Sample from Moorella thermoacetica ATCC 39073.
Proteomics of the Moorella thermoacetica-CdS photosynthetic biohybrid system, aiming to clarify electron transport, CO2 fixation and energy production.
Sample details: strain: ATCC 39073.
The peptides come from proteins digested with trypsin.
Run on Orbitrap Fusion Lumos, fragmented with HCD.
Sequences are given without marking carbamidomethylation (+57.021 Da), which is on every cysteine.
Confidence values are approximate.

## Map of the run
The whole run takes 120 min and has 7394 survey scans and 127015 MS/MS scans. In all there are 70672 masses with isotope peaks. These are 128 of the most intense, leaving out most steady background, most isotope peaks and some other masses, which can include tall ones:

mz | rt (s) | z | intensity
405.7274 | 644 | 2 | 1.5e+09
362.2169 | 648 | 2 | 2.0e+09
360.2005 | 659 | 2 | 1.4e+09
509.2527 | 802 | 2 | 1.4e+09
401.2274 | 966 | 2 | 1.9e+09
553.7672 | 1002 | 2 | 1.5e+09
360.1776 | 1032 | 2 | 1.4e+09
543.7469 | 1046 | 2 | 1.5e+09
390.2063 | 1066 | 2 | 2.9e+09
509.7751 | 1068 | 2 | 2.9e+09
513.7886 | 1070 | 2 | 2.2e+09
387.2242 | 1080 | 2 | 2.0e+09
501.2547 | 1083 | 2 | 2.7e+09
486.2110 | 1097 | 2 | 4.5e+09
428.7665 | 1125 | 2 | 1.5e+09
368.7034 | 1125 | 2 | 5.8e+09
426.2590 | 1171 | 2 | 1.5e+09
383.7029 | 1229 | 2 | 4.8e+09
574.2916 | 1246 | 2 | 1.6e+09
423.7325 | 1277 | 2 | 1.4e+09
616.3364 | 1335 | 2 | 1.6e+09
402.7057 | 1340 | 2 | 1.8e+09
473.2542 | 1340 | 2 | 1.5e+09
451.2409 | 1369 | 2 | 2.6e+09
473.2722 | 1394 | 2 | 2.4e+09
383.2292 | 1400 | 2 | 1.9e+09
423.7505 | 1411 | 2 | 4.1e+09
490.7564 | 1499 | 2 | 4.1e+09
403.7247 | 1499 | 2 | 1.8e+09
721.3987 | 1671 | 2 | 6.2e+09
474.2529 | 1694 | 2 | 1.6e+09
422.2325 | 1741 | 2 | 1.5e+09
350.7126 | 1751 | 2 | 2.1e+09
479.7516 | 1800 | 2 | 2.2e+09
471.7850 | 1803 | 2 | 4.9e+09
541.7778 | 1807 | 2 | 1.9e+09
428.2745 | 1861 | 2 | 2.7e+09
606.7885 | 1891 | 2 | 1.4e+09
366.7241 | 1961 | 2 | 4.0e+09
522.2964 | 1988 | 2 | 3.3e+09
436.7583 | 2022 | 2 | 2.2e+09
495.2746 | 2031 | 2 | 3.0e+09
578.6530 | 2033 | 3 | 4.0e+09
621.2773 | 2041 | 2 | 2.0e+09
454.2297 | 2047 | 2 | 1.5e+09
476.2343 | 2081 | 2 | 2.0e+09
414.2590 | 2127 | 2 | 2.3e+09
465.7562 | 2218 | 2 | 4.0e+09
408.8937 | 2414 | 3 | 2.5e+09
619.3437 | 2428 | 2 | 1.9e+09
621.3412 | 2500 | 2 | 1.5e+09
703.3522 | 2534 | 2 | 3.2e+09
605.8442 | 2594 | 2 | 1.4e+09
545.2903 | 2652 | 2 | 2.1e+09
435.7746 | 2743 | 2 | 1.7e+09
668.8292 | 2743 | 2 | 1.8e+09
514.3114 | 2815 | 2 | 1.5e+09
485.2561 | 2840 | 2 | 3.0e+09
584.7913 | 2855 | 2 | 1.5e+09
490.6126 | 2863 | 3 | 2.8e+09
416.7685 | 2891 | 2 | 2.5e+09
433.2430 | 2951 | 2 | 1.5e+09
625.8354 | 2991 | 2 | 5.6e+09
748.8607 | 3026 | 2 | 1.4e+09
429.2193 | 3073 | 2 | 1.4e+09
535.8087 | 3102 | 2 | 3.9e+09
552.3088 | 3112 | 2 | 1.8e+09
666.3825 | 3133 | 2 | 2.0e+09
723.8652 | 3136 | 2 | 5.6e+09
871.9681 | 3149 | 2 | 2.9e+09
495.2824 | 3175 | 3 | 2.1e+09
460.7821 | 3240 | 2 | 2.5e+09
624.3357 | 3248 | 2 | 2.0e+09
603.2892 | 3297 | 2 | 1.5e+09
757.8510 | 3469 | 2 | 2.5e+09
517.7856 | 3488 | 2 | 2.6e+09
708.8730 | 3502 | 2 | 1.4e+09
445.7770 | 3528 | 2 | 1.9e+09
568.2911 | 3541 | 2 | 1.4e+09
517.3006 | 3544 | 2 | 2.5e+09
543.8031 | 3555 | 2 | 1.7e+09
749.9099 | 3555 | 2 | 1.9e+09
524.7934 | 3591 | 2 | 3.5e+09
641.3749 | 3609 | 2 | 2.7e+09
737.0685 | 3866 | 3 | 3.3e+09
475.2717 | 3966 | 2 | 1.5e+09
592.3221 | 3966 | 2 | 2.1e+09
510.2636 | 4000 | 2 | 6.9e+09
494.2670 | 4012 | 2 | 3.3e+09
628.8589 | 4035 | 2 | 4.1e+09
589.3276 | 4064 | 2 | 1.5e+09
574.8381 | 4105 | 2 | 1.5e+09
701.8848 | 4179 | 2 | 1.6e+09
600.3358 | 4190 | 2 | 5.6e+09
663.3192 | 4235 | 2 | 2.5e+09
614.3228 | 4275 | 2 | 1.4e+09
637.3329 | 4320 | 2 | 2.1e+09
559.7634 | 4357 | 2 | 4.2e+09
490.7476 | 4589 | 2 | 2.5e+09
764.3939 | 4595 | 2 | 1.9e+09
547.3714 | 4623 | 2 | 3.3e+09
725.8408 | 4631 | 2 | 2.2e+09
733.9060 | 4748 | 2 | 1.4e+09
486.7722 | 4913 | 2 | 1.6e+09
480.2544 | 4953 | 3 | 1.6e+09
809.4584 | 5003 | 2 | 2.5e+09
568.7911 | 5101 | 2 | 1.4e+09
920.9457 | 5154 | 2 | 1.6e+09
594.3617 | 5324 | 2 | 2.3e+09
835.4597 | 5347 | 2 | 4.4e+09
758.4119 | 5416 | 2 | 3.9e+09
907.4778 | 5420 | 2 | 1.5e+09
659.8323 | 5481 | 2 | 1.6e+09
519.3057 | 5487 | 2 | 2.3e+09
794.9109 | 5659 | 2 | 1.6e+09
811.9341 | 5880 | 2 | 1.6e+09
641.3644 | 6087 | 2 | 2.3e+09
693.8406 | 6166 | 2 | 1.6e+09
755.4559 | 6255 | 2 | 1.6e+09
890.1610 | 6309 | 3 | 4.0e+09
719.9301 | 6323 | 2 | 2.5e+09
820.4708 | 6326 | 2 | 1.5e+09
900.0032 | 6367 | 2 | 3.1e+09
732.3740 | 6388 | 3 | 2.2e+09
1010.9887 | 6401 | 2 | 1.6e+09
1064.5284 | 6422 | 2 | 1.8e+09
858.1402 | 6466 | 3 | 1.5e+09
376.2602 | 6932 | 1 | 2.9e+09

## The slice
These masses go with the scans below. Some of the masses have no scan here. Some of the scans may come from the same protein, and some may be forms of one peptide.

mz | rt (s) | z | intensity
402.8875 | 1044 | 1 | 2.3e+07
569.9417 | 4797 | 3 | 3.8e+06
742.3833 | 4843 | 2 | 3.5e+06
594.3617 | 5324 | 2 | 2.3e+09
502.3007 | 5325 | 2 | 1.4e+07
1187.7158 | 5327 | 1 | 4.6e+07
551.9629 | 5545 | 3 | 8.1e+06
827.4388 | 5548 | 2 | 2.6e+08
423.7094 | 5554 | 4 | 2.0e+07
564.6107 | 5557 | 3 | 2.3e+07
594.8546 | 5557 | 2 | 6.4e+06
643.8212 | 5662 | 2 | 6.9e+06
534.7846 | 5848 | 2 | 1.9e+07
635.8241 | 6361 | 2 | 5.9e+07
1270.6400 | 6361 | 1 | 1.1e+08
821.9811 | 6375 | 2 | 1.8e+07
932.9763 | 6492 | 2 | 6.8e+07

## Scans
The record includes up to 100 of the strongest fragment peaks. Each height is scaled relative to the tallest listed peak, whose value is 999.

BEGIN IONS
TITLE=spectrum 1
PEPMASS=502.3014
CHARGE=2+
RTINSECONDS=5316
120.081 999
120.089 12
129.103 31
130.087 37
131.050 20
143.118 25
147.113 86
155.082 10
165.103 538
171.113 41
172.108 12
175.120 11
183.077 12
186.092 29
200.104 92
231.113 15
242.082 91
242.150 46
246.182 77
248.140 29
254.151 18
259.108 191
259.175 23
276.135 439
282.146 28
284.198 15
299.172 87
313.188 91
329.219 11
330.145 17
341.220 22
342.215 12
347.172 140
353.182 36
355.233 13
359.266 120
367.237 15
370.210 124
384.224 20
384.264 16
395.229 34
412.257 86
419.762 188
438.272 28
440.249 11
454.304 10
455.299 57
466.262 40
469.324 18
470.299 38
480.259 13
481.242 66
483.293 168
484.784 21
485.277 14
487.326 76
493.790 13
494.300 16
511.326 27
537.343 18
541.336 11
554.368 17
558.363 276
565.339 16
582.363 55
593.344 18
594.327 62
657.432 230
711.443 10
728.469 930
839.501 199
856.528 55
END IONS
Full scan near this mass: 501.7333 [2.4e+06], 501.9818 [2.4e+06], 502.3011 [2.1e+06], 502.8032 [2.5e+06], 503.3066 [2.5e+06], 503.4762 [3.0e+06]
Ions assigned: 147.113 is y1+ +K, 246.182 is y2+ +V, 359.266 is y3+ +L, 487.326 is y4+ +Q, 558.363 is y5+ +A, 657.432 is y6+ +V, 329.219 is y6++, 728.469 is y7+ +A, 856.528 is y8+ +Q, 276.135 is b2+ +FQ, 347.172 is b3+ +A, 129.103 is y1-H2O+, 130.087 is y1-NH3+, 470.299 is y4-NH3+, 541.336 is y5-NH3+, 711.443 is y7-NH3+, 839.501 is y8-NH3+, 259.108 is b2-NH3+, 330.145 is b3-NH3+, 248.140 is a2+, 493.790 is parent-NH3++, 143.118 is AV-CO internal, 171.113 is AV internal, 172.108 is QA-CO internal, 200.104 is QA internal, 242.150 is QL internal, 299.172 is QAV internal, 313.188 is AQL internal, 341.220 is QLV internal, 370.210 is QAVA internal, 412.257 is VAQL internal, 120.081 is imm F
Plausible peptides:
- FQAVAQLVK | 99%

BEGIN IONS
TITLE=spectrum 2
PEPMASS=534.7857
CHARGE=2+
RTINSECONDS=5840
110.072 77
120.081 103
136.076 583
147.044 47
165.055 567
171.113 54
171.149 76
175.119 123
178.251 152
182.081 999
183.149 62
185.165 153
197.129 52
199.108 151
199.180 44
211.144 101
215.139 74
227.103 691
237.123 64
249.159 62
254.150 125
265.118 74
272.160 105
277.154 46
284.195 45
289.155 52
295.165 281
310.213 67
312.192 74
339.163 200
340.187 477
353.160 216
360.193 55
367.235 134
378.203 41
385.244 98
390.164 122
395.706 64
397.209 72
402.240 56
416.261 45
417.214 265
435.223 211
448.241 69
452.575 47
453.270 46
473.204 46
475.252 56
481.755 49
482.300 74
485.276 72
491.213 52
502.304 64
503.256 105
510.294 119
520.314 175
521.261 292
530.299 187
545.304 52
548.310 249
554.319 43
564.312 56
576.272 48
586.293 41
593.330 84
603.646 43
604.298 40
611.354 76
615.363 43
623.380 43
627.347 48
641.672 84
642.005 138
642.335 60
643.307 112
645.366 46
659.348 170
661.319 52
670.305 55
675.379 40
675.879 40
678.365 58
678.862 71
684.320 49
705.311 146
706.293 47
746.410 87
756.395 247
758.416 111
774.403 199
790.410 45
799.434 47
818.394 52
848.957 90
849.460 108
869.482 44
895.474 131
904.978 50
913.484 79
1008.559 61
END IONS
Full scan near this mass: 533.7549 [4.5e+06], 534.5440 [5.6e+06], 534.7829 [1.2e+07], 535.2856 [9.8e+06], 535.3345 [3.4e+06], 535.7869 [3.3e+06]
Ions assigned: 182.081 is y1+ +Y, 295.165 is y2+ +I, 521.261 is y4+ +PE, 684.320 is y5+ +Y, 171.113 is b2+ +LG, 284.195 is b3+ +I, 385.244 is b4+ +T, 548.310 is b5+ +Y, 645.366 is b6+ +P, 774.403 is b7+ +E, 277.154 is y2-H2O+, 367.235 is b4-H2O+, 530.299 is b5-H2O+, 627.347 is b6-H2O+, 756.395 is b7-H2O+, 869.482 is b8-H2O+, 520.314 is a5+, 746.410 is a7+, 254.150 is GIT-H2O internal, 272.160 is GIT internal, 340.187 is PEI internal, 360.193 is ITY-H2O internal, 378.203 is ITY internal, 390.164 is YPE internal, 435.223 is GITY internal, 475.252 is ITYP internal, 491.213 is TYPE internal, 136.076 is imm Y
Plausible peptides:
- LGITYPEIY | 99%

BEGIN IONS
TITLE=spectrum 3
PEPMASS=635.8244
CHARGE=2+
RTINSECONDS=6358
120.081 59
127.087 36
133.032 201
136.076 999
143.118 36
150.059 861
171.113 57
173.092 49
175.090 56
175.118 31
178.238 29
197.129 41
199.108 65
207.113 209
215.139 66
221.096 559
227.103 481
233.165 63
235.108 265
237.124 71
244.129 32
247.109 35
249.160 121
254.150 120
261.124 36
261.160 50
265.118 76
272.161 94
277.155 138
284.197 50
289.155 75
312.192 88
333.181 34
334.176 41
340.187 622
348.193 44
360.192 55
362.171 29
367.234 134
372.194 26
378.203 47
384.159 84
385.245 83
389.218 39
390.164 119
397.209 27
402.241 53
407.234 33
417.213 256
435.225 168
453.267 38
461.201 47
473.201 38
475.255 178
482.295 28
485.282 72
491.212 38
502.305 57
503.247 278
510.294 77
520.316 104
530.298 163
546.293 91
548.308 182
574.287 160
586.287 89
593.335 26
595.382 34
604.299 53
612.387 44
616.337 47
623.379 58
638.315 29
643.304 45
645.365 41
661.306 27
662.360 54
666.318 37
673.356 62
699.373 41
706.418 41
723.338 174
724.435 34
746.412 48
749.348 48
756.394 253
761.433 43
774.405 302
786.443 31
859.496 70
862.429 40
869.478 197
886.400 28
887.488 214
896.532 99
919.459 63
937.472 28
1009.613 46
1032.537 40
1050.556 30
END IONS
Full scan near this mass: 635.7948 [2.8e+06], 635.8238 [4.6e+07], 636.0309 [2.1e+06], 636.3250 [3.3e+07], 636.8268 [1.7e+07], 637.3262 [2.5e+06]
Compared with scan 2, this peptide measures about 202.08 Da heavier. The peaks in common include that scan's b2+, b3+, b4+, b5+, b6+ and b7+. Shifted by that mass: that scan's y1+ to 384.159 (y3+ here), y4+ to 723.338 (y6+ here), y5+ to 886.400 (y7+ here).
Ions assigned: 150.059 is y1+ +M, 221.096 is y2+ +A, 384.159 is y3+ +Y, 723.338 is y6+ +PEI, 886.400 is y7+ +Y, 171.113 is b2+ +LG, 284.197 is b3+ +I, 385.245 is b4+ +T, 548.308 is b5+ +Y, 645.365 is b6+ +P, 774.405 is b7+ +E, 887.488 is b8+ +I, 1050.556 is b9+ +Y, 367.234 is b4-H2O+, 530.298 is b5-H2O+, 756.394 is b7-H2O+, 869.478 is b8-H2O+, 1032.537 is b9-H2O+, 143.118 is a2+, 520.316 is a5+, 746.412 is a7+, 859.496 is a8+, 197.129 is IT-H2O internal, 199.108 is PE-CO internal, 207.113 is YA-CO internal, 215.139 is IT internal, 227.103 is PE internal, 235.108 is YA internal, 237.124 is TY-CO internal, 247.109 is TY-H2O internal, 249.160 is IY-CO internal, 254.150 is GIT-H2O internal, 261.124 is YP internal, 265.118 is TY internal, 272.161 is GIT internal, 277.155 is IY internal, 340.187 is PEI internal, 348.193 is IYA internal, 360.192 is ITY-H2O internal, 362.171 is TYP internal, 378.203 is ITY internal, 390.164 is YPE internal, 435.225 is GITY internal, 475.255 is ITYP internal, 491.212 is TYPE internal, 503.247 is YPEI internal, 574.287 is PEIYA internal, 136.076 is imm Y
Plausible peptides:
- LGITYPEIYAM | 99%

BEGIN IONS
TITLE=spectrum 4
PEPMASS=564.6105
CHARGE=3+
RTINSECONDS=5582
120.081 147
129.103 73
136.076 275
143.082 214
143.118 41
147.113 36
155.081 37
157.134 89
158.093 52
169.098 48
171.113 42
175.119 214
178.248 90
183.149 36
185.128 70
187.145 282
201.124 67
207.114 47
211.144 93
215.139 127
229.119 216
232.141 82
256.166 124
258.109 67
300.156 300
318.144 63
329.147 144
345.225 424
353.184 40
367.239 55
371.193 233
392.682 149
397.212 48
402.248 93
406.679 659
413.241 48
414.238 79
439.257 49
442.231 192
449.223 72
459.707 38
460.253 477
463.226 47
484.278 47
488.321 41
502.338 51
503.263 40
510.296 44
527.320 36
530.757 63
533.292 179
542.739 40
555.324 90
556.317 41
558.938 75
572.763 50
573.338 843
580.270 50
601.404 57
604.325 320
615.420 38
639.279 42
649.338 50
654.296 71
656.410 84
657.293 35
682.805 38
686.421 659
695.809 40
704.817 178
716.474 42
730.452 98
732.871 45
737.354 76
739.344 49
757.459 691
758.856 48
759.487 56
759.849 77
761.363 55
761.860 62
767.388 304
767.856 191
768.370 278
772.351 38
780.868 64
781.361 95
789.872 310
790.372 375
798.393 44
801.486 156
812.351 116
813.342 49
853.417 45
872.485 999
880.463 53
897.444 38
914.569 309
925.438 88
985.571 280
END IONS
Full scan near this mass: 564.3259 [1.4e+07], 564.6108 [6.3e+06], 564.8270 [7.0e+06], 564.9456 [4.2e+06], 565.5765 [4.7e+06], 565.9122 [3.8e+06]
Ions assigned: 175.119 is y1+ +R, 402.248 is y3+ +QV, 533.292 is y4+ +M, 604.325 is y5+ +A, 767.388 is y6+ +Y, 880.463 is y7+ +I, 572.763 is y9++ +PE(+37.95), 654.296 is y10++ +Y, 704.817 is y11++ +T, 761.363 is y12++ +I, 789.872 is y13++ +G, 171.113 is b2+ +LG, 812.351 is b7+, 925.438 is b8+ +I, 158.093 is y1-NH3+, 695.809 is y11-H2O++, 780.868 is y13-H2O++, 781.361 is y13-NH3++, 367.239 is b4-H2O+, 143.118 is a2+, 897.444 is a8+, 558.938 is parent-NH3+++, 136.076 is imm Y, 761.860 is y12++ isotope, 790.372 is y13++ isotope
Plausible peptides:
- LGITYPEIYAMQVR with a calcium ion in place of two protons (+37.947 Da); the site is not settled | 90%

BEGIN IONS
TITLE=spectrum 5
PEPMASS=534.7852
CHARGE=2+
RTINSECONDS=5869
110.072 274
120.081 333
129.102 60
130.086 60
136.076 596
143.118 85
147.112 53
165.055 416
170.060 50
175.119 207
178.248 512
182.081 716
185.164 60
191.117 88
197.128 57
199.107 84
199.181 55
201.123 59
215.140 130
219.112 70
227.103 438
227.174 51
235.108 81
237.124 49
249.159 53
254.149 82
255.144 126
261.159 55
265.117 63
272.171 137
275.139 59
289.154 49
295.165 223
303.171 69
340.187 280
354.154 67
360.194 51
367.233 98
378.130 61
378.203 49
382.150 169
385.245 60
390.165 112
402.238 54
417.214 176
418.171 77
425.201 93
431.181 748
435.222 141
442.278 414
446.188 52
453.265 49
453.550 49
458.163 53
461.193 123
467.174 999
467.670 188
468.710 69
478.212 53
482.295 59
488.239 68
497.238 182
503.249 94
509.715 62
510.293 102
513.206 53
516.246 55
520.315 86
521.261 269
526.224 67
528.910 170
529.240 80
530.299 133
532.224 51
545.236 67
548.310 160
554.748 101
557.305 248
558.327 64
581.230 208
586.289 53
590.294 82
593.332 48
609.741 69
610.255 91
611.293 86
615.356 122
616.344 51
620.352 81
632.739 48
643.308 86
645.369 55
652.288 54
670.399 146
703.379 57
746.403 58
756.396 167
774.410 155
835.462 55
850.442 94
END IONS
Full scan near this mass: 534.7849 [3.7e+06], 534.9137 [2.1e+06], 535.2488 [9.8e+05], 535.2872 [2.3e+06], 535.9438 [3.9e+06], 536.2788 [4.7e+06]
Same precursor as scan 2 and at about the same time. The peaks in common include that scan's b4+, b5+, b6+, b7+, y1+, y2+ and y4+.
Ions assigned: 182.081 is y1+ +Y, 295.165 is y2+ +I, 521.261 is y4+ +PE, 385.245 is b4+, 548.310 is b5+ +Y, 645.369 is b6+ +P, 774.410 is b7+ +E, 503.249 is y4-H2O+, 367.233 is b4-H2O+, 530.299 is b5-H2O+, 756.396 is b7-H2O+, 143.118 is a2+, 520.315 is a5+, 340.187 is PEI internal, 360.194 is ITY-H2O internal, 378.203 is ITY internal, 390.165 is YPE internal, 435.222 is GITY internal, 136.076 is imm Y
Plausible peptides:
- LGITYPEIY | 98%

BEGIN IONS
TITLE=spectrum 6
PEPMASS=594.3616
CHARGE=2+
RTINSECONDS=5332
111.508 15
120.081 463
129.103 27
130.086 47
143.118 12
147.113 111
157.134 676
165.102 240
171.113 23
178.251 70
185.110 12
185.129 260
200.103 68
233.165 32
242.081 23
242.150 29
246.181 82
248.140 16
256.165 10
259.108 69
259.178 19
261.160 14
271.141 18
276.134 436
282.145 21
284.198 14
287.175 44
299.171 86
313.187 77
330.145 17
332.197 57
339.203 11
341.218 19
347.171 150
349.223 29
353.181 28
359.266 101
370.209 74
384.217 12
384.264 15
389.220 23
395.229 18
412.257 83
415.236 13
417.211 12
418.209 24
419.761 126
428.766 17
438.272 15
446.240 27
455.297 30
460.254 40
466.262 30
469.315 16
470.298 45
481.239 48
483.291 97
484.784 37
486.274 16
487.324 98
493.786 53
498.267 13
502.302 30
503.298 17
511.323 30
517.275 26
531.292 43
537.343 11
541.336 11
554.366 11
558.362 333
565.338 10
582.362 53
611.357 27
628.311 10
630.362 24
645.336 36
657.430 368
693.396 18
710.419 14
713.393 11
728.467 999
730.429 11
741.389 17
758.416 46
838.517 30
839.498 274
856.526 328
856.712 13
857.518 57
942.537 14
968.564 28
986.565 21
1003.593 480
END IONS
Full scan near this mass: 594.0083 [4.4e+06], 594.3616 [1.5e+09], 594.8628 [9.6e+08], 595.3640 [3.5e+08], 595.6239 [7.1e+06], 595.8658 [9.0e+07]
Against scan 1, the neutral mass is about 184.12 Da heavier. The two peak together, so the shorter may have broken off the longer in the ion source. Shared peaks include that scan's y1+, y2+, y3+, y4+, y5+, y6+, y7+ and y8+. Shifted by that mass: scan 1's b2+ to 460.254 (b4+ here), b3+ to 531.292 (b5+ here).
Ions assigned: 147.113 is y1+ +K, 246.181 is y2+ +V, 359.266 is y3+ +L, 487.324 is y4+ +Q, 558.362 is y5+ +A, 657.430 is y6+ +V, 728.467 is y7+ +A, 856.526 is y8+ +Q, 428.766 is y8++, 1003.593 is y9+ +F, 502.302 is y9++, 185.129 is b2+ +AI, 332.197 is b3+ +F, 460.254 is b4+ +Q, 531.292 is b5+ +A, 630.362 is b6+ +V, 942.537 is b9+ +AQL, 129.103 is y1-H2O+, 130.086 is y1-NH3+, 469.315 is y4-H2O+, 470.298 is y4-NH3+, 541.336 is y5-NH3+, 839.498 is y8-NH3+, 986.565 is y9-NH3+, 493.786 is y9-NH3++, 157.134 is a2+, 503.298 is a5+, 143.118 is AV-CO internal, 171.113 is AV internal, 200.103 is QA internal, 233.165 is IF-CO internal, 242.150 is QL internal, 248.140 is FQ-CO internal, 261.160 is IF internal, 276.134 is FQ internal, 299.171 is QAV internal, 313.187 is AQL internal, 341.218 is QLV internal, 347.171 is FQA internal, 370.209 is QAVA internal, 389.220 is IFQ internal, 412.257 is VAQL internal, 446.240 is FQAV internal, 120.081 is imm F
Plausible peptides:
- AIFQAVAQLVK | 99%

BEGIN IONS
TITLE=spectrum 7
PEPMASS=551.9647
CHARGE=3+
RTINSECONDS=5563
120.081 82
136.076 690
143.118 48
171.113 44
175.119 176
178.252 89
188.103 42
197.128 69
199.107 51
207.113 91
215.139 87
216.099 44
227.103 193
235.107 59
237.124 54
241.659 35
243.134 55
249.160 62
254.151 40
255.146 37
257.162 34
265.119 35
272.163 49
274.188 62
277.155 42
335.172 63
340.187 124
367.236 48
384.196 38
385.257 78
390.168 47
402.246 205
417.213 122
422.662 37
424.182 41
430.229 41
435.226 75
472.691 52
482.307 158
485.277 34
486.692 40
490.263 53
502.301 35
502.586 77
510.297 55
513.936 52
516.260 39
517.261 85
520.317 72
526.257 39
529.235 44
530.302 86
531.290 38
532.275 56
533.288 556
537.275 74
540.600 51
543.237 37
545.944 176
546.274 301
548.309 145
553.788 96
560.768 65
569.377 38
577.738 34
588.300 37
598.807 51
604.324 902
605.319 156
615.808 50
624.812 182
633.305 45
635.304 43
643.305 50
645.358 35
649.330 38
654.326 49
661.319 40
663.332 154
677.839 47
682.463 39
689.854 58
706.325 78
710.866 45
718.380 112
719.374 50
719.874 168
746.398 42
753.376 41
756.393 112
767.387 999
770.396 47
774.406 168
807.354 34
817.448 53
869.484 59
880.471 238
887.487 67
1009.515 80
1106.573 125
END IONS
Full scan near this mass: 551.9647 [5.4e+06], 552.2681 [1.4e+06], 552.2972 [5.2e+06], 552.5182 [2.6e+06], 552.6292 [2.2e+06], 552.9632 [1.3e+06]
Against scan 4, the neutral mass is about 37.94 Da lighter. Recurring here: scan 4's b2+, y1+, y3+, y4+, y5+, y6+ and y7+. Shifted by that mass, divided by the ion's charge: scan 4's b7+ to 774.406, b8+ to 887.487, y9++ to 553.788.
Ions assigned: 175.119 is y1+ +R, 274.188 is y2+ +V, 402.246 is y3+ +Q, 533.288 is y4+ +M, 604.324 is y5+ +A, 767.387 is y6+ +Y, 384.196 is y6++, 880.471 is y7+ +I, 1009.515 is y8+ +E, 1106.573 is y9+ +P, 553.788 is y9++, 171.113 is b2+ +LG, 548.309 is b5+ +ITY, 645.358 is b6+ +P, 774.406 is b7+ +E, 887.487 is b8+ +I, 257.162 is y2-NH3+, 516.260 is y4-NH3+, 367.236 is b4-H2O+, 530.302 is b5-H2O+, 756.393 is b7-H2O+, 869.484 is b8-H2O+, 143.118 is a2+, 520.317 is a5+, 197.128 is IT-H2O internal, 199.107 is PE-CO internal, 207.113 is YA-CO internal, 215.139 is IT internal, 227.103 is PE internal, 235.107 is YA internal, 237.124 is TY-CO internal, 243.134 is EI internal, 249.160 is IY-CO internal, 254.151 is GIT-H2O internal, 265.119 is TY internal, 272.163 is GIT internal, 277.155 is IY internal, 340.187 is PEI internal, 390.168 is YPE internal, 435.226 is GITY internal, 136.076 is imm Y
Plausible peptides:
- LGITYPEIYAMQVR | 90%

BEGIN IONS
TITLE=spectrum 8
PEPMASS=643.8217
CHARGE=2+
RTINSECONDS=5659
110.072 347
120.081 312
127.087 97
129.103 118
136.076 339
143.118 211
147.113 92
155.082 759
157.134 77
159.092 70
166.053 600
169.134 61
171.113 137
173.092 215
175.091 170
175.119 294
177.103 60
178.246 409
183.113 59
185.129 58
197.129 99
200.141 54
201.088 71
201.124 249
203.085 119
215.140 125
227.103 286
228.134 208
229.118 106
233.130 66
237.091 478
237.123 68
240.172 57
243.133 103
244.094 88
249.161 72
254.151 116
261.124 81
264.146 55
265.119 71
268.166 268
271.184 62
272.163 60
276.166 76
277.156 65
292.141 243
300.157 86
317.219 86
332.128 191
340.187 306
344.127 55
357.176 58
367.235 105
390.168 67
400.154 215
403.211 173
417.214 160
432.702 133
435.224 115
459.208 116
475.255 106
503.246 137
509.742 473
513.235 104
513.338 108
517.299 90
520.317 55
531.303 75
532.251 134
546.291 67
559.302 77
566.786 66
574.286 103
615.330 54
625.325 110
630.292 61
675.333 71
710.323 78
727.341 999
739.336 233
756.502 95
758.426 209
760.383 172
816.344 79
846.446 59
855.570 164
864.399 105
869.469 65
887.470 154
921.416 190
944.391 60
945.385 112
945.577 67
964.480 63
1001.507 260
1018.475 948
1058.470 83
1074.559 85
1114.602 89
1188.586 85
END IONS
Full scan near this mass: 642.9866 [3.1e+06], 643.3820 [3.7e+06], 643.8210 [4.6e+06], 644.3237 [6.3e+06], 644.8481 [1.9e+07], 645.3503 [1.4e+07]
Relative to scan 3, this peptide measures about 15.99 Da heavier. The peaks in common include scan 3's b2+. Moved by the same mass: scan 3's y1+ to 166.053, y2+ to 237.091, y3+ to 400.154, y6+ to 739.336.
Ions assigned: 166.053 is y1+ +M(+15.99), 237.091 is y2+ +A, 400.154 is y3+ +Y, 513.235 is y4+ +I, 739.336 is y6+ +PE, 171.113 is b2+ +LG, 173.092 is y2-CH4SO+, 675.333 is y6-CH4SO+, 367.235 is b4-H2O+, 143.118 is a2+, 136.076 is imm Y
Plausible peptides:
- LGITYPEIYAM(+15.99) | 85%

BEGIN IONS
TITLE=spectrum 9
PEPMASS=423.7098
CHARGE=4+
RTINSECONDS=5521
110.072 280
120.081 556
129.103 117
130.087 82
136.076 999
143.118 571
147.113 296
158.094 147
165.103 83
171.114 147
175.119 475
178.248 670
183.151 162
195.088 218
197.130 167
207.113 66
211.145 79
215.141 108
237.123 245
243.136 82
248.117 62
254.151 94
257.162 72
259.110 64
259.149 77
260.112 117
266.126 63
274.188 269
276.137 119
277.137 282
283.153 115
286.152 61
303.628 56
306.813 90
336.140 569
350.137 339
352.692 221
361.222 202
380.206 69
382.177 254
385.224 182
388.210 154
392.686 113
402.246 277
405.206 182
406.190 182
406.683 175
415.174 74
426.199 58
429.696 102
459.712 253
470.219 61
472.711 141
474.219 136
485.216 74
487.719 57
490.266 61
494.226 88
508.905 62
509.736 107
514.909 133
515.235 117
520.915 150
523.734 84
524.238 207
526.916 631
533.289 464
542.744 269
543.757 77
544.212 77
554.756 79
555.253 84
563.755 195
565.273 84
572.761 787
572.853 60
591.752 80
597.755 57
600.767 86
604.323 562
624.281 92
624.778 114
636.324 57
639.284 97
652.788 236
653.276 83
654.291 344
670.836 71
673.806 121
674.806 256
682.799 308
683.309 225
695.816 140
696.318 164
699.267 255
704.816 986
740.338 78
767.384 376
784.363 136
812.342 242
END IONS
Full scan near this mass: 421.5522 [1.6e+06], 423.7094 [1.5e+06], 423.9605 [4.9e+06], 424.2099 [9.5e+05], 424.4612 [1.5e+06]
The same neutral mass as scan 4, in a different charge state. Recurring here: scan 4's y1+, y3+, y4+, y5+, y6+, y9++, y10++ and y11++.
Ions assigned: 175.119 is y1+ +R, 274.188 is y2+ +V, 402.246 is y3+ +Q, 533.289 is y4+ +M, 604.323 is y5+ +A, 767.384 is y6+ +Y, 524.238 is y8++ +E(+37.95)I, 572.761 is y9++ +P, 654.291 is y10++ +Y, 704.816 is y11++ +T, 171.114 is b2+ +LG, 812.342 is b7+, 158.094 is y1-NH3+, 257.162 is y2-NH3+, 385.224 is y3-NH3+, 515.235 is y8-H2O++, 563.755 is y9-H2O++, 695.816 is y11-H2O++, 143.118 is a2+, 136.076 is imm Y, 696.318 is y11-H2O++ isotope
Plausible peptides:
- LGITYPEIYAMQVR with a calcium ion in place of two protons (+37.947 Da) (unlocalised) | 90%

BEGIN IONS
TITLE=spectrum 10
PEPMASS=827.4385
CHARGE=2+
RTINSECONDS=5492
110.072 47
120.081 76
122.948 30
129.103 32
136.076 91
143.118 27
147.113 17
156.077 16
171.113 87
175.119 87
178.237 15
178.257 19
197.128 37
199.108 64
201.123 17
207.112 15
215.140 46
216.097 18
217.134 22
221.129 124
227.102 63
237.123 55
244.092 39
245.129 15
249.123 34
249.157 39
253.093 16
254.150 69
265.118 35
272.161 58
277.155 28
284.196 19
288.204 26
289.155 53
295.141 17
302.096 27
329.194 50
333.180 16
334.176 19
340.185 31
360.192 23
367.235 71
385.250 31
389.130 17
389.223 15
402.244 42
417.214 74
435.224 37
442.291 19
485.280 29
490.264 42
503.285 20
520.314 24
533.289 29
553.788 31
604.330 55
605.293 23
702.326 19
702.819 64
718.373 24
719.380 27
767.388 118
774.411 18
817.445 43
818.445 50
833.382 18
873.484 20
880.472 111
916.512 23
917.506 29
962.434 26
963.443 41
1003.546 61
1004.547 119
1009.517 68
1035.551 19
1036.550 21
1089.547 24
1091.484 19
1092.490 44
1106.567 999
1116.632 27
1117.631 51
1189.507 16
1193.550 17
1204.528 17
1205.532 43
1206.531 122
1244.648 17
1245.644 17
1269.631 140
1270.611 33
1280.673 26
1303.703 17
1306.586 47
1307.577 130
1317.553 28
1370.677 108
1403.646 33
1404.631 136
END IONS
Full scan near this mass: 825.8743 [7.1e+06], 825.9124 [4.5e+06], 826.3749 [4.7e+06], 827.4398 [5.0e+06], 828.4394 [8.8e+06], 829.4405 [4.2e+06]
Same neutral mass as scan 7, in a different charge state. Shared peaks include that scan's y3+, y4+, y5+, y6+, y7+, y8+, y9+ and y9++.
Ions assigned: 175.119 is y1+ +R, 402.244 is y3+ +QV, 533.289 is y4+ +M, 604.330 is y5+ +A, 767.388 is y6+ +Y, 880.472 is y7+ +I, 1009.517 is y8+ +E, 1106.567 is y9+ +P, 553.788 is y9++, 1269.631 is y10+ +Y, 1370.677 is y11+ +T, 171.113 is b2+ +LG, 284.196 is b3+ +I, 385.250 is b4+ +T, 774.411 is b7+ +YPE, 1089.547 is y9-NH3+, 367.235 is b4-H2O+, 143.118 is a2+, 197.128 is IT-H2O internal, 199.108 is PE-CO internal, 215.140 is IT internal, 227.102 is PE internal, 237.123 is TY-CO internal, 254.150 is GIT-H2O internal, 265.118 is TY internal, 272.161 is GIT internal, 277.155 is IY internal, 340.185 is PEI internal, 435.224 is GITY internal, 136.076 is imm Y
Plausible peptides:
- LGITYPEIYAMQVR | 99%
Probably mixed in: FSDGEISVVIDESVR, charge 2, m/z 826.41; its peaks: 490.264 is y4+, 605.293 is y5+, 718.373 is y6+, 817.445 is y7+, 916.512 is y8+, 1003.546 is y9+, 1116.632 is y10+

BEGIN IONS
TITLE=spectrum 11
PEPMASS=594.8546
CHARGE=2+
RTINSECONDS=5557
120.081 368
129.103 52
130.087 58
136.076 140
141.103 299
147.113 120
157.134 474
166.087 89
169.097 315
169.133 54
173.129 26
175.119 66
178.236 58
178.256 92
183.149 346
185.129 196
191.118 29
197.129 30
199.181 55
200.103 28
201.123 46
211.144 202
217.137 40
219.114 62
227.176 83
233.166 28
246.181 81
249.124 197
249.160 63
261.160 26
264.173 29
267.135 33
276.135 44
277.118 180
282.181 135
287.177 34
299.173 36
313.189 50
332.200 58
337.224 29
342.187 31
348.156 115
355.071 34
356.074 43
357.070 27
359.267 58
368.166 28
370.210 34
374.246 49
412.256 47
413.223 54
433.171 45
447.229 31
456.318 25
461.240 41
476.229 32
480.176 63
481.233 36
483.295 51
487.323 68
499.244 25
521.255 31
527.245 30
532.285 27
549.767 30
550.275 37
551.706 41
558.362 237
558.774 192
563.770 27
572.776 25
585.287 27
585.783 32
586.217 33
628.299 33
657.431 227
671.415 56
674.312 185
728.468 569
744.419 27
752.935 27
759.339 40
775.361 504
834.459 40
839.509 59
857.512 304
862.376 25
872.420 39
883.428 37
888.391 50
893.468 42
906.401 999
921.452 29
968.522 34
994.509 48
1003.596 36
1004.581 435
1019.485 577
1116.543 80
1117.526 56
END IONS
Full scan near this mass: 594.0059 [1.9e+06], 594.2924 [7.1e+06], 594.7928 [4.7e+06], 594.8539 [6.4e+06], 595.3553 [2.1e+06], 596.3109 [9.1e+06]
Relative to scan 6, the neutral mass is about 0.99 Da heavier. The peaks in common include that scan's b3+, y1+, y2+, y3+, y4+, y5+, y6+ and y7+. Moved by the same mass: that scan's b4+ to 461.240, y8+ to 857.512, y9+ to 1004.581.
Ions assigned: 147.113 is y1+ +K, 246.181 is y2+ +V, 359.267 is y3+ +L, 487.323 is y4+ +Q, 558.362 is y5+ +A, 657.431 is y6+ +V, 728.468 is y7+ +A, 857.512 is y8+ +Q(+0.98), 1004.581 is y9+ +F, 185.129 is b2+ +AI, 332.200 is b3+ +F, 461.240 is b4+ +Q(+0.98), 129.103 is y1-H2O+, 130.087 is y1-NH3+, 157.134 is a2+, 299.173 is VAQ internal, 313.189 is AQL internal, 348.156 is FQ(+0.98)A internal, 370.210 is AVAQ internal, 412.256 is VAQL internal, 120.081 is imm F
Plausible peptides:
- AIFQ(+0.98)AVAQLVK | 99%

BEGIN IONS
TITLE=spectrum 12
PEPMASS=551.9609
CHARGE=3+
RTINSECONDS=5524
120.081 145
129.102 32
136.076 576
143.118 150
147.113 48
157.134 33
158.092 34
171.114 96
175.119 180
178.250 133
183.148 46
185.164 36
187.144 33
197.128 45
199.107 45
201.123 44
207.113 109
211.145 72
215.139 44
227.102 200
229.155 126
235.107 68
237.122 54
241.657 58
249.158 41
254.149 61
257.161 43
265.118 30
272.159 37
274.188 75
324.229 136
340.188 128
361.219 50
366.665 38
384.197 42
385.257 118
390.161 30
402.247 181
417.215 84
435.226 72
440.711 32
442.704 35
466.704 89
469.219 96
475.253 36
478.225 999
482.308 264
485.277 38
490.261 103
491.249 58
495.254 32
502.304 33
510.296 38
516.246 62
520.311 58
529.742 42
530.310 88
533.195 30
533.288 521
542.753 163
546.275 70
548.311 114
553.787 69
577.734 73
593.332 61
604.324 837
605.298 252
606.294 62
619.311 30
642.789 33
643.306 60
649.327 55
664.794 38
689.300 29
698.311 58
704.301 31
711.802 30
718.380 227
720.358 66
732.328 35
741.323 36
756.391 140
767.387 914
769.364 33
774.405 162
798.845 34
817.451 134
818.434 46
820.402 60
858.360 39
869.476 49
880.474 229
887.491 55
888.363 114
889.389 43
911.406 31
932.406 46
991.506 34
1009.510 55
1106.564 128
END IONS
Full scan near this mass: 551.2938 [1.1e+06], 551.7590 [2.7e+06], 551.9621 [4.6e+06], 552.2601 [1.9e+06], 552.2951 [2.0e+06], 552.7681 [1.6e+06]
The same neutral mass as scan 10, at another charge. Shared peaks include scan 10's y3+, y4+, y5+, y6+, y7+, y8+, y9+ and y9++.
Ions assigned: 175.119 is y1+ +R, 274.188 is y2+ +V, 402.247 is y3+ +Q, 533.288 is y4+ +M, 604.324 is y5+ +A, 767.387 is y6+ +Y, 384.197 is y6++, 880.474 is y7+ +I, 1009.510 is y8+ +E, 1106.564 is y9+ +P, 553.787 is y9++, 171.114 is b2+ +LG, 548.311 is b5+ +ITY, 774.405 is b7+ +PE, 887.491 is b8+ +I, 158.092 is y1-NH3+, 257.161 is y2-NH3+, 991.506 is y8-H2O+, 756.391 is b7-H2O+, 869.476 is b8-H2O+, 143.118 is a2+, 520.311 is a5+, 187.144 is IT-CO internal, 197.128 is IT-H2O internal, 199.107 is PE-CO internal, 207.113 is YA-CO internal, 215.139 is IT internal, 227.102 is PE internal, 235.107 is YA internal, 237.122 is TY-CO internal, 254.149 is GIT-H2O internal, 265.118 is TY internal, 272.159 is GIT internal, 340.188 is PEI internal, 435.226 is GITY internal, 475.253 is ITYP internal, 136.076 is imm Y
Plausible peptides:
- LGITYPEIYAMQVR | 98%

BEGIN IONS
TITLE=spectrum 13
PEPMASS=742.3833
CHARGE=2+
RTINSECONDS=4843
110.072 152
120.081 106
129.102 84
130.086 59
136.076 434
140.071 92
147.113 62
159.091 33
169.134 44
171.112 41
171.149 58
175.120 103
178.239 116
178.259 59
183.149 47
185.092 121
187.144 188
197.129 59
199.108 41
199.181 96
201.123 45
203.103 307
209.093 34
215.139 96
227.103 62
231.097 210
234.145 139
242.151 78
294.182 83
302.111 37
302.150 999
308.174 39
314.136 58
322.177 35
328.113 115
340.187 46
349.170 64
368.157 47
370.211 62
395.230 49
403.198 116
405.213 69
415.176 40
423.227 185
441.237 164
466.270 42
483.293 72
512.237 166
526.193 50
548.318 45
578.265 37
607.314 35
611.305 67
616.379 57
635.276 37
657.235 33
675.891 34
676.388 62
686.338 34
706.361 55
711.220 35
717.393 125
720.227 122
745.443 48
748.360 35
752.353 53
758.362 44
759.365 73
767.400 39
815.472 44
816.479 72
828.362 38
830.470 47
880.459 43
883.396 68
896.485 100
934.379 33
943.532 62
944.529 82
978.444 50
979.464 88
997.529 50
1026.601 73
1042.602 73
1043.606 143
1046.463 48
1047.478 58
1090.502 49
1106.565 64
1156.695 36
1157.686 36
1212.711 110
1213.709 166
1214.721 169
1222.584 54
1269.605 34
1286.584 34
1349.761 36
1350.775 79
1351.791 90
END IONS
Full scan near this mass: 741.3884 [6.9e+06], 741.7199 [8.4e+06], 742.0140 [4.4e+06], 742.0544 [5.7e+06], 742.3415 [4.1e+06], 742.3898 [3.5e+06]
Ions assigned: none made
Plausible peptides: unidentified

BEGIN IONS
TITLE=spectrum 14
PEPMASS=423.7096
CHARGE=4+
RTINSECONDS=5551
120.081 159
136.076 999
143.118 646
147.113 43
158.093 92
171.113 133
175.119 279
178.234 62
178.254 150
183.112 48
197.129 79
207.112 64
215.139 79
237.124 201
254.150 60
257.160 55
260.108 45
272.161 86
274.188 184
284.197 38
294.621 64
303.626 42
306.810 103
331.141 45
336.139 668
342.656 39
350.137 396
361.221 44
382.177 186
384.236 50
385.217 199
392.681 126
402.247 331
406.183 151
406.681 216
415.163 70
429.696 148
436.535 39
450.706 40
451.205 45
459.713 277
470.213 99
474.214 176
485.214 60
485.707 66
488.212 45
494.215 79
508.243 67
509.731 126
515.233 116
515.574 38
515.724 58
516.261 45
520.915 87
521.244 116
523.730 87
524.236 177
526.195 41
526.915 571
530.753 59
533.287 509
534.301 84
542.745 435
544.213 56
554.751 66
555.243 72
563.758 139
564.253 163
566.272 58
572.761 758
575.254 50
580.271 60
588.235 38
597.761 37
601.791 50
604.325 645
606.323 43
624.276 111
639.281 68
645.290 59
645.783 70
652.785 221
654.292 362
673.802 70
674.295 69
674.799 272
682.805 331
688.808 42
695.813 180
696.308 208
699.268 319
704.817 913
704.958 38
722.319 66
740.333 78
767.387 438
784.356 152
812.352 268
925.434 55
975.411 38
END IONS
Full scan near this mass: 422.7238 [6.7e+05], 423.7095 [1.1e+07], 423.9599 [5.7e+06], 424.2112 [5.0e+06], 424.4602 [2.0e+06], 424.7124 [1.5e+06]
The same neutral mass as scan 4, at another charge. The peaks in common include that scan's y1+, y3+, y4+, y5+, y6+, y9++, y10++ and y11++.
Ions assigned: 175.119 is y1+ +R, 274.188 is y2+ +V, 402.247 is y3+ +Q, 533.287 is y4+ +M, 604.325 is y5+ +A, 767.387 is y6+ +Y, 524.236 is y8++ +E(+37.95)I, 572.761 is y9++ +P, 654.292 is y10++ +Y, 704.817 is y11++ +T, 171.113 is b2+ +LG, 284.197 is b3+ +I, 812.352 is b7+, 925.434 is b8+ +I, 158.093 is y1-NH3+, 257.160 is y2-NH3+, 384.236 is y3-H2O+, 385.217 is y3-NH3+, 516.261 is y4-NH3+, 515.233 is y8-H2O++, 515.724 is y8-NH3++, 563.758 is y9-H2O++, 564.253 is y9-NH3++, 645.290 is y10-H2O++, 645.783 is y10-NH3++, 695.813 is y11-H2O++, 696.308 is y11-NH3++, 143.118 is a2+, 784.356 is a7+, 197.129 is IT-H2O internal, 215.139 is IT internal, 254.150 is GIT-H2O internal, 260.108 is MQ internal, 272.161 is GIT internal, 331.141 is AMQ internal, 136.076 is imm Y
Plausible peptides:
- LGITYPEIYAMQVR with a calcium ion in place of two protons (+37.947 Da) (unlocalised) | 90%

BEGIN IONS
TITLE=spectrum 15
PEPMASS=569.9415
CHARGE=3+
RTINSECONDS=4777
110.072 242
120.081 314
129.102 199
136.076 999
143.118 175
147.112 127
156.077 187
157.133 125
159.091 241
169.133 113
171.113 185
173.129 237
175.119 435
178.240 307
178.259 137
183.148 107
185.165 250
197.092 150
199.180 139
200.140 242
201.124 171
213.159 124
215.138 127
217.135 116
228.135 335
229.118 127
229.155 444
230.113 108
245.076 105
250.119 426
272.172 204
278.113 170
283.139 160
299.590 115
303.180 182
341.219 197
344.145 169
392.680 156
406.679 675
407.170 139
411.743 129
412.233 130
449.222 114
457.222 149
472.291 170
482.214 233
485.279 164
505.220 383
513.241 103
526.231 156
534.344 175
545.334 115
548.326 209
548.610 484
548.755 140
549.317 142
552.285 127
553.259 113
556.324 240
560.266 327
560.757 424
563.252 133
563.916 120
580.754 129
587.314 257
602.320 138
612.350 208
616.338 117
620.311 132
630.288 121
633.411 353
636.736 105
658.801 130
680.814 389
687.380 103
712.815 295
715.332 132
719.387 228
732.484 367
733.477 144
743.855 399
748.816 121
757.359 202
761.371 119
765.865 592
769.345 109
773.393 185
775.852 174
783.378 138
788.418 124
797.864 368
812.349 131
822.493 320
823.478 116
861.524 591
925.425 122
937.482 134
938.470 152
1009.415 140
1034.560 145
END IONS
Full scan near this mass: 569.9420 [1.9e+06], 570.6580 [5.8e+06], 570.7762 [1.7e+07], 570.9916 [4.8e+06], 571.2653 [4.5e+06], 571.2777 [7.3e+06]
Relative to scan 9, this peptide measures about 15.99 Da heavier. Shared peaks include scan 9's b2+, b7+ and y1+. Shifted by that mass, divided by the ion's charge: that scan's y5+ to 620.311, y6+ to 783.378, y9++ to 580.754, y11++ to 712.815.
Ions assigned: 175.119 is y1+ +R, 620.311 is y5+, 783.378 is y6+ +Y, 580.754 is y9++ +PE(+37.95)I, 712.815 is y11++ +TY, 769.345 is y12++ +I, 513.241 is y12+++, 797.864 is y13++ +G, 171.113 is b2+ +LG, 812.349 is b7+, 925.425 is b8+ +I, 485.279 is y4-CH4SO+, 548.755 is y9-CH4SO++, 680.814 is y11-CH4SO++, 765.865 is y13-CH4SO++, 143.118 is a2+, 548.610 is parent-CH4SO+++, 136.076 is imm Y
Plausible peptides:
- LGITYPEIYAM(+15.99)QVR with a calcium ion in place of two protons (+37.947 Da); the site is not settled | 60%

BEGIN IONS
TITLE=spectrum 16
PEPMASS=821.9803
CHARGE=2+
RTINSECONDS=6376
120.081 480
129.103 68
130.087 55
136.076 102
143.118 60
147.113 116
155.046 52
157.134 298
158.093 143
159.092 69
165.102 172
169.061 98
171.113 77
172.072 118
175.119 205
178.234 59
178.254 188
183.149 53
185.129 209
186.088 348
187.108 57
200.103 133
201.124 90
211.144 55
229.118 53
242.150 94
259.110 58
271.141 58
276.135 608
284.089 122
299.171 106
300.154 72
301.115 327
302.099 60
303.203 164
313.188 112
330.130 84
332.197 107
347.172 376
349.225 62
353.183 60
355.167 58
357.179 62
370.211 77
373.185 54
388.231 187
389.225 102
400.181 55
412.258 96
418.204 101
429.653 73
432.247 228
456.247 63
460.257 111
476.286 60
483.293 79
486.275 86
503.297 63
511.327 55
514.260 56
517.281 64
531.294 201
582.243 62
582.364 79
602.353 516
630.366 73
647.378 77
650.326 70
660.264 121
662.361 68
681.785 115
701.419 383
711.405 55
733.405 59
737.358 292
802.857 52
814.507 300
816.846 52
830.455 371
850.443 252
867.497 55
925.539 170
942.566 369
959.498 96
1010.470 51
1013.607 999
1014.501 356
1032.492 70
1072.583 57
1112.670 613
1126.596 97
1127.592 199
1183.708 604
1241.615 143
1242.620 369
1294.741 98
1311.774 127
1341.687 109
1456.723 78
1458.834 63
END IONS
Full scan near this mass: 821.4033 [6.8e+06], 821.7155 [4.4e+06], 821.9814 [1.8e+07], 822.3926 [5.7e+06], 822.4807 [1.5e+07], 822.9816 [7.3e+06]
Compared with scan 6, the neutral mass is about 455.24 Da heavier. Recurring here: that scan's b2+, b3+, b4+, b5+, b6+ and y1+. Moved by the same mass: scan 6's y2+ to 701.419 (y6+ here), y3+ to 814.507 (y7+ here), y4+ to 942.566 (y8+ here), y5+ to 1013.607 (y9+ here), y6+ to 1112.670 (y10+ here).
Ions assigned: 147.113 is y1+ +K, 303.203 is y3+ +GV, 432.247 is y4+ +E, 602.353 is y5+ +K(+42.01), 701.419 is y6+ +V, 814.507 is y7+ +L, 942.566 is y8+ +Q, 1013.607 is y9+ +A, 1112.670 is y10+ +V, 1183.708 is y11+ +A, 1311.774 is y12+ +Q, 1458.834 is y13+ +F, 185.129 is b2+ +AI, 332.197 is b3+ +F, 460.257 is b4+ +Q, 531.294 is b5+ +A, 630.366 is b6+ +V, 129.103 is y1-H2O+, 130.087 is y1-NH3+, 925.539 is y8-NH3+, 1294.741 is y12-NH3+, 647.378 is y12-H2O++, 157.134 is a2+, 503.297 is a5+, 171.113 is AV internal, 200.103 is QA internal, 242.150 is QL internal, 276.135 is FQ internal, 299.171 is QAV internal, 300.154 is K(+42.01)E internal, 313.188 is AQL internal, 347.172 is FQA internal, 357.179 is K(+42.01)EG internal, 370.211 is QAVA internal, 412.258 is VAQL internal, 456.247 is VK(+42.01)EG internal, 511.327 is QLVK(+42.01) internal, 120.081 is imm F, 143.118 is imm K(ac)
Plausible peptides:
- AIFQAVAQLVK(+42.01)EGVK | 90%

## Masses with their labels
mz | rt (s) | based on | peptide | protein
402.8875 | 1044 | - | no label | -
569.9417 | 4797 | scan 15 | LGITYPEIYAM(+15.99)QVR and a calcium ion in place of two protons (+37.947 Da), position not fixed by the fragments (uncertain) | Pyruvate, phosphate dikinase (Q2RKV2), if the peptide is right
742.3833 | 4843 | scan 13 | no label | -
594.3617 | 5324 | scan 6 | AIFQAVAQLVK | Pyruvate, phosphate dikinase (Q2RKV2)
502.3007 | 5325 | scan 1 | FQAVAQLVK | Pyruvate, phosphate dikinase (Q2RKV2)
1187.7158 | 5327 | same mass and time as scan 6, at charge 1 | AIFQAVAQLVK | Pyruvate, phosphate dikinase (Q2RKV2)
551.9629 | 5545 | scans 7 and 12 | LGITYPEIYAMQVR | Pyruvate, phosphate dikinase (Q2RKV2)
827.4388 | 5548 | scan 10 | LGITYPEIYAMQVR | Pyruvate, phosphate dikinase (Q2RKV2)
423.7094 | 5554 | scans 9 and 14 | LGITYPEIYAMQVR plus a calcium ion in place of two protons (+37.947 Da), site not determined | Pyruvate, phosphate dikinase (Q2RKV2)
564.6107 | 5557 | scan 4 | LGITYPEIYAMQVR plus a calcium ion in place of two protons (+37.947 Da), site not determined | Pyruvate, phosphate dikinase (Q2RKV2)
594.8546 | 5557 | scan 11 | AIFQ(+0.98)AVAQLVK | Pyruvate, phosphate dikinase (Q2RKV2)
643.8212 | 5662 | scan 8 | LGITYPEIYAM(+15.99) | Pyruvate, phosphate dikinase (Q2RKV2)
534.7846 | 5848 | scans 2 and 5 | LGITYPEIY | Pyruvate, phosphate dikinase (Q2RKV2)
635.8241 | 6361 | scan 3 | LGITYPEIYAM | Pyruvate, phosphate dikinase (Q2RKV2)
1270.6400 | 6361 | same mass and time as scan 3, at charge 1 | LGITYPEIYAM | Pyruvate, phosphate dikinase (Q2RKV2)
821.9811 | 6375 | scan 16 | AIFQAVAQLVK(+42.01)EGVK | Pyruvate, phosphate dikinase (Q2RKV2)
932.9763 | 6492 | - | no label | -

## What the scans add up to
- Scans 1, 2, 3, 4, 5, 6, 7, 8, 9, 10, 11, 12, 14 and 16: 6 peptides of Pyruvate, phosphate dikinase (Moth_0607, Q2RKV2). These scans cover residues 676-704 of its 884 residues. Scan 15 may belong here too.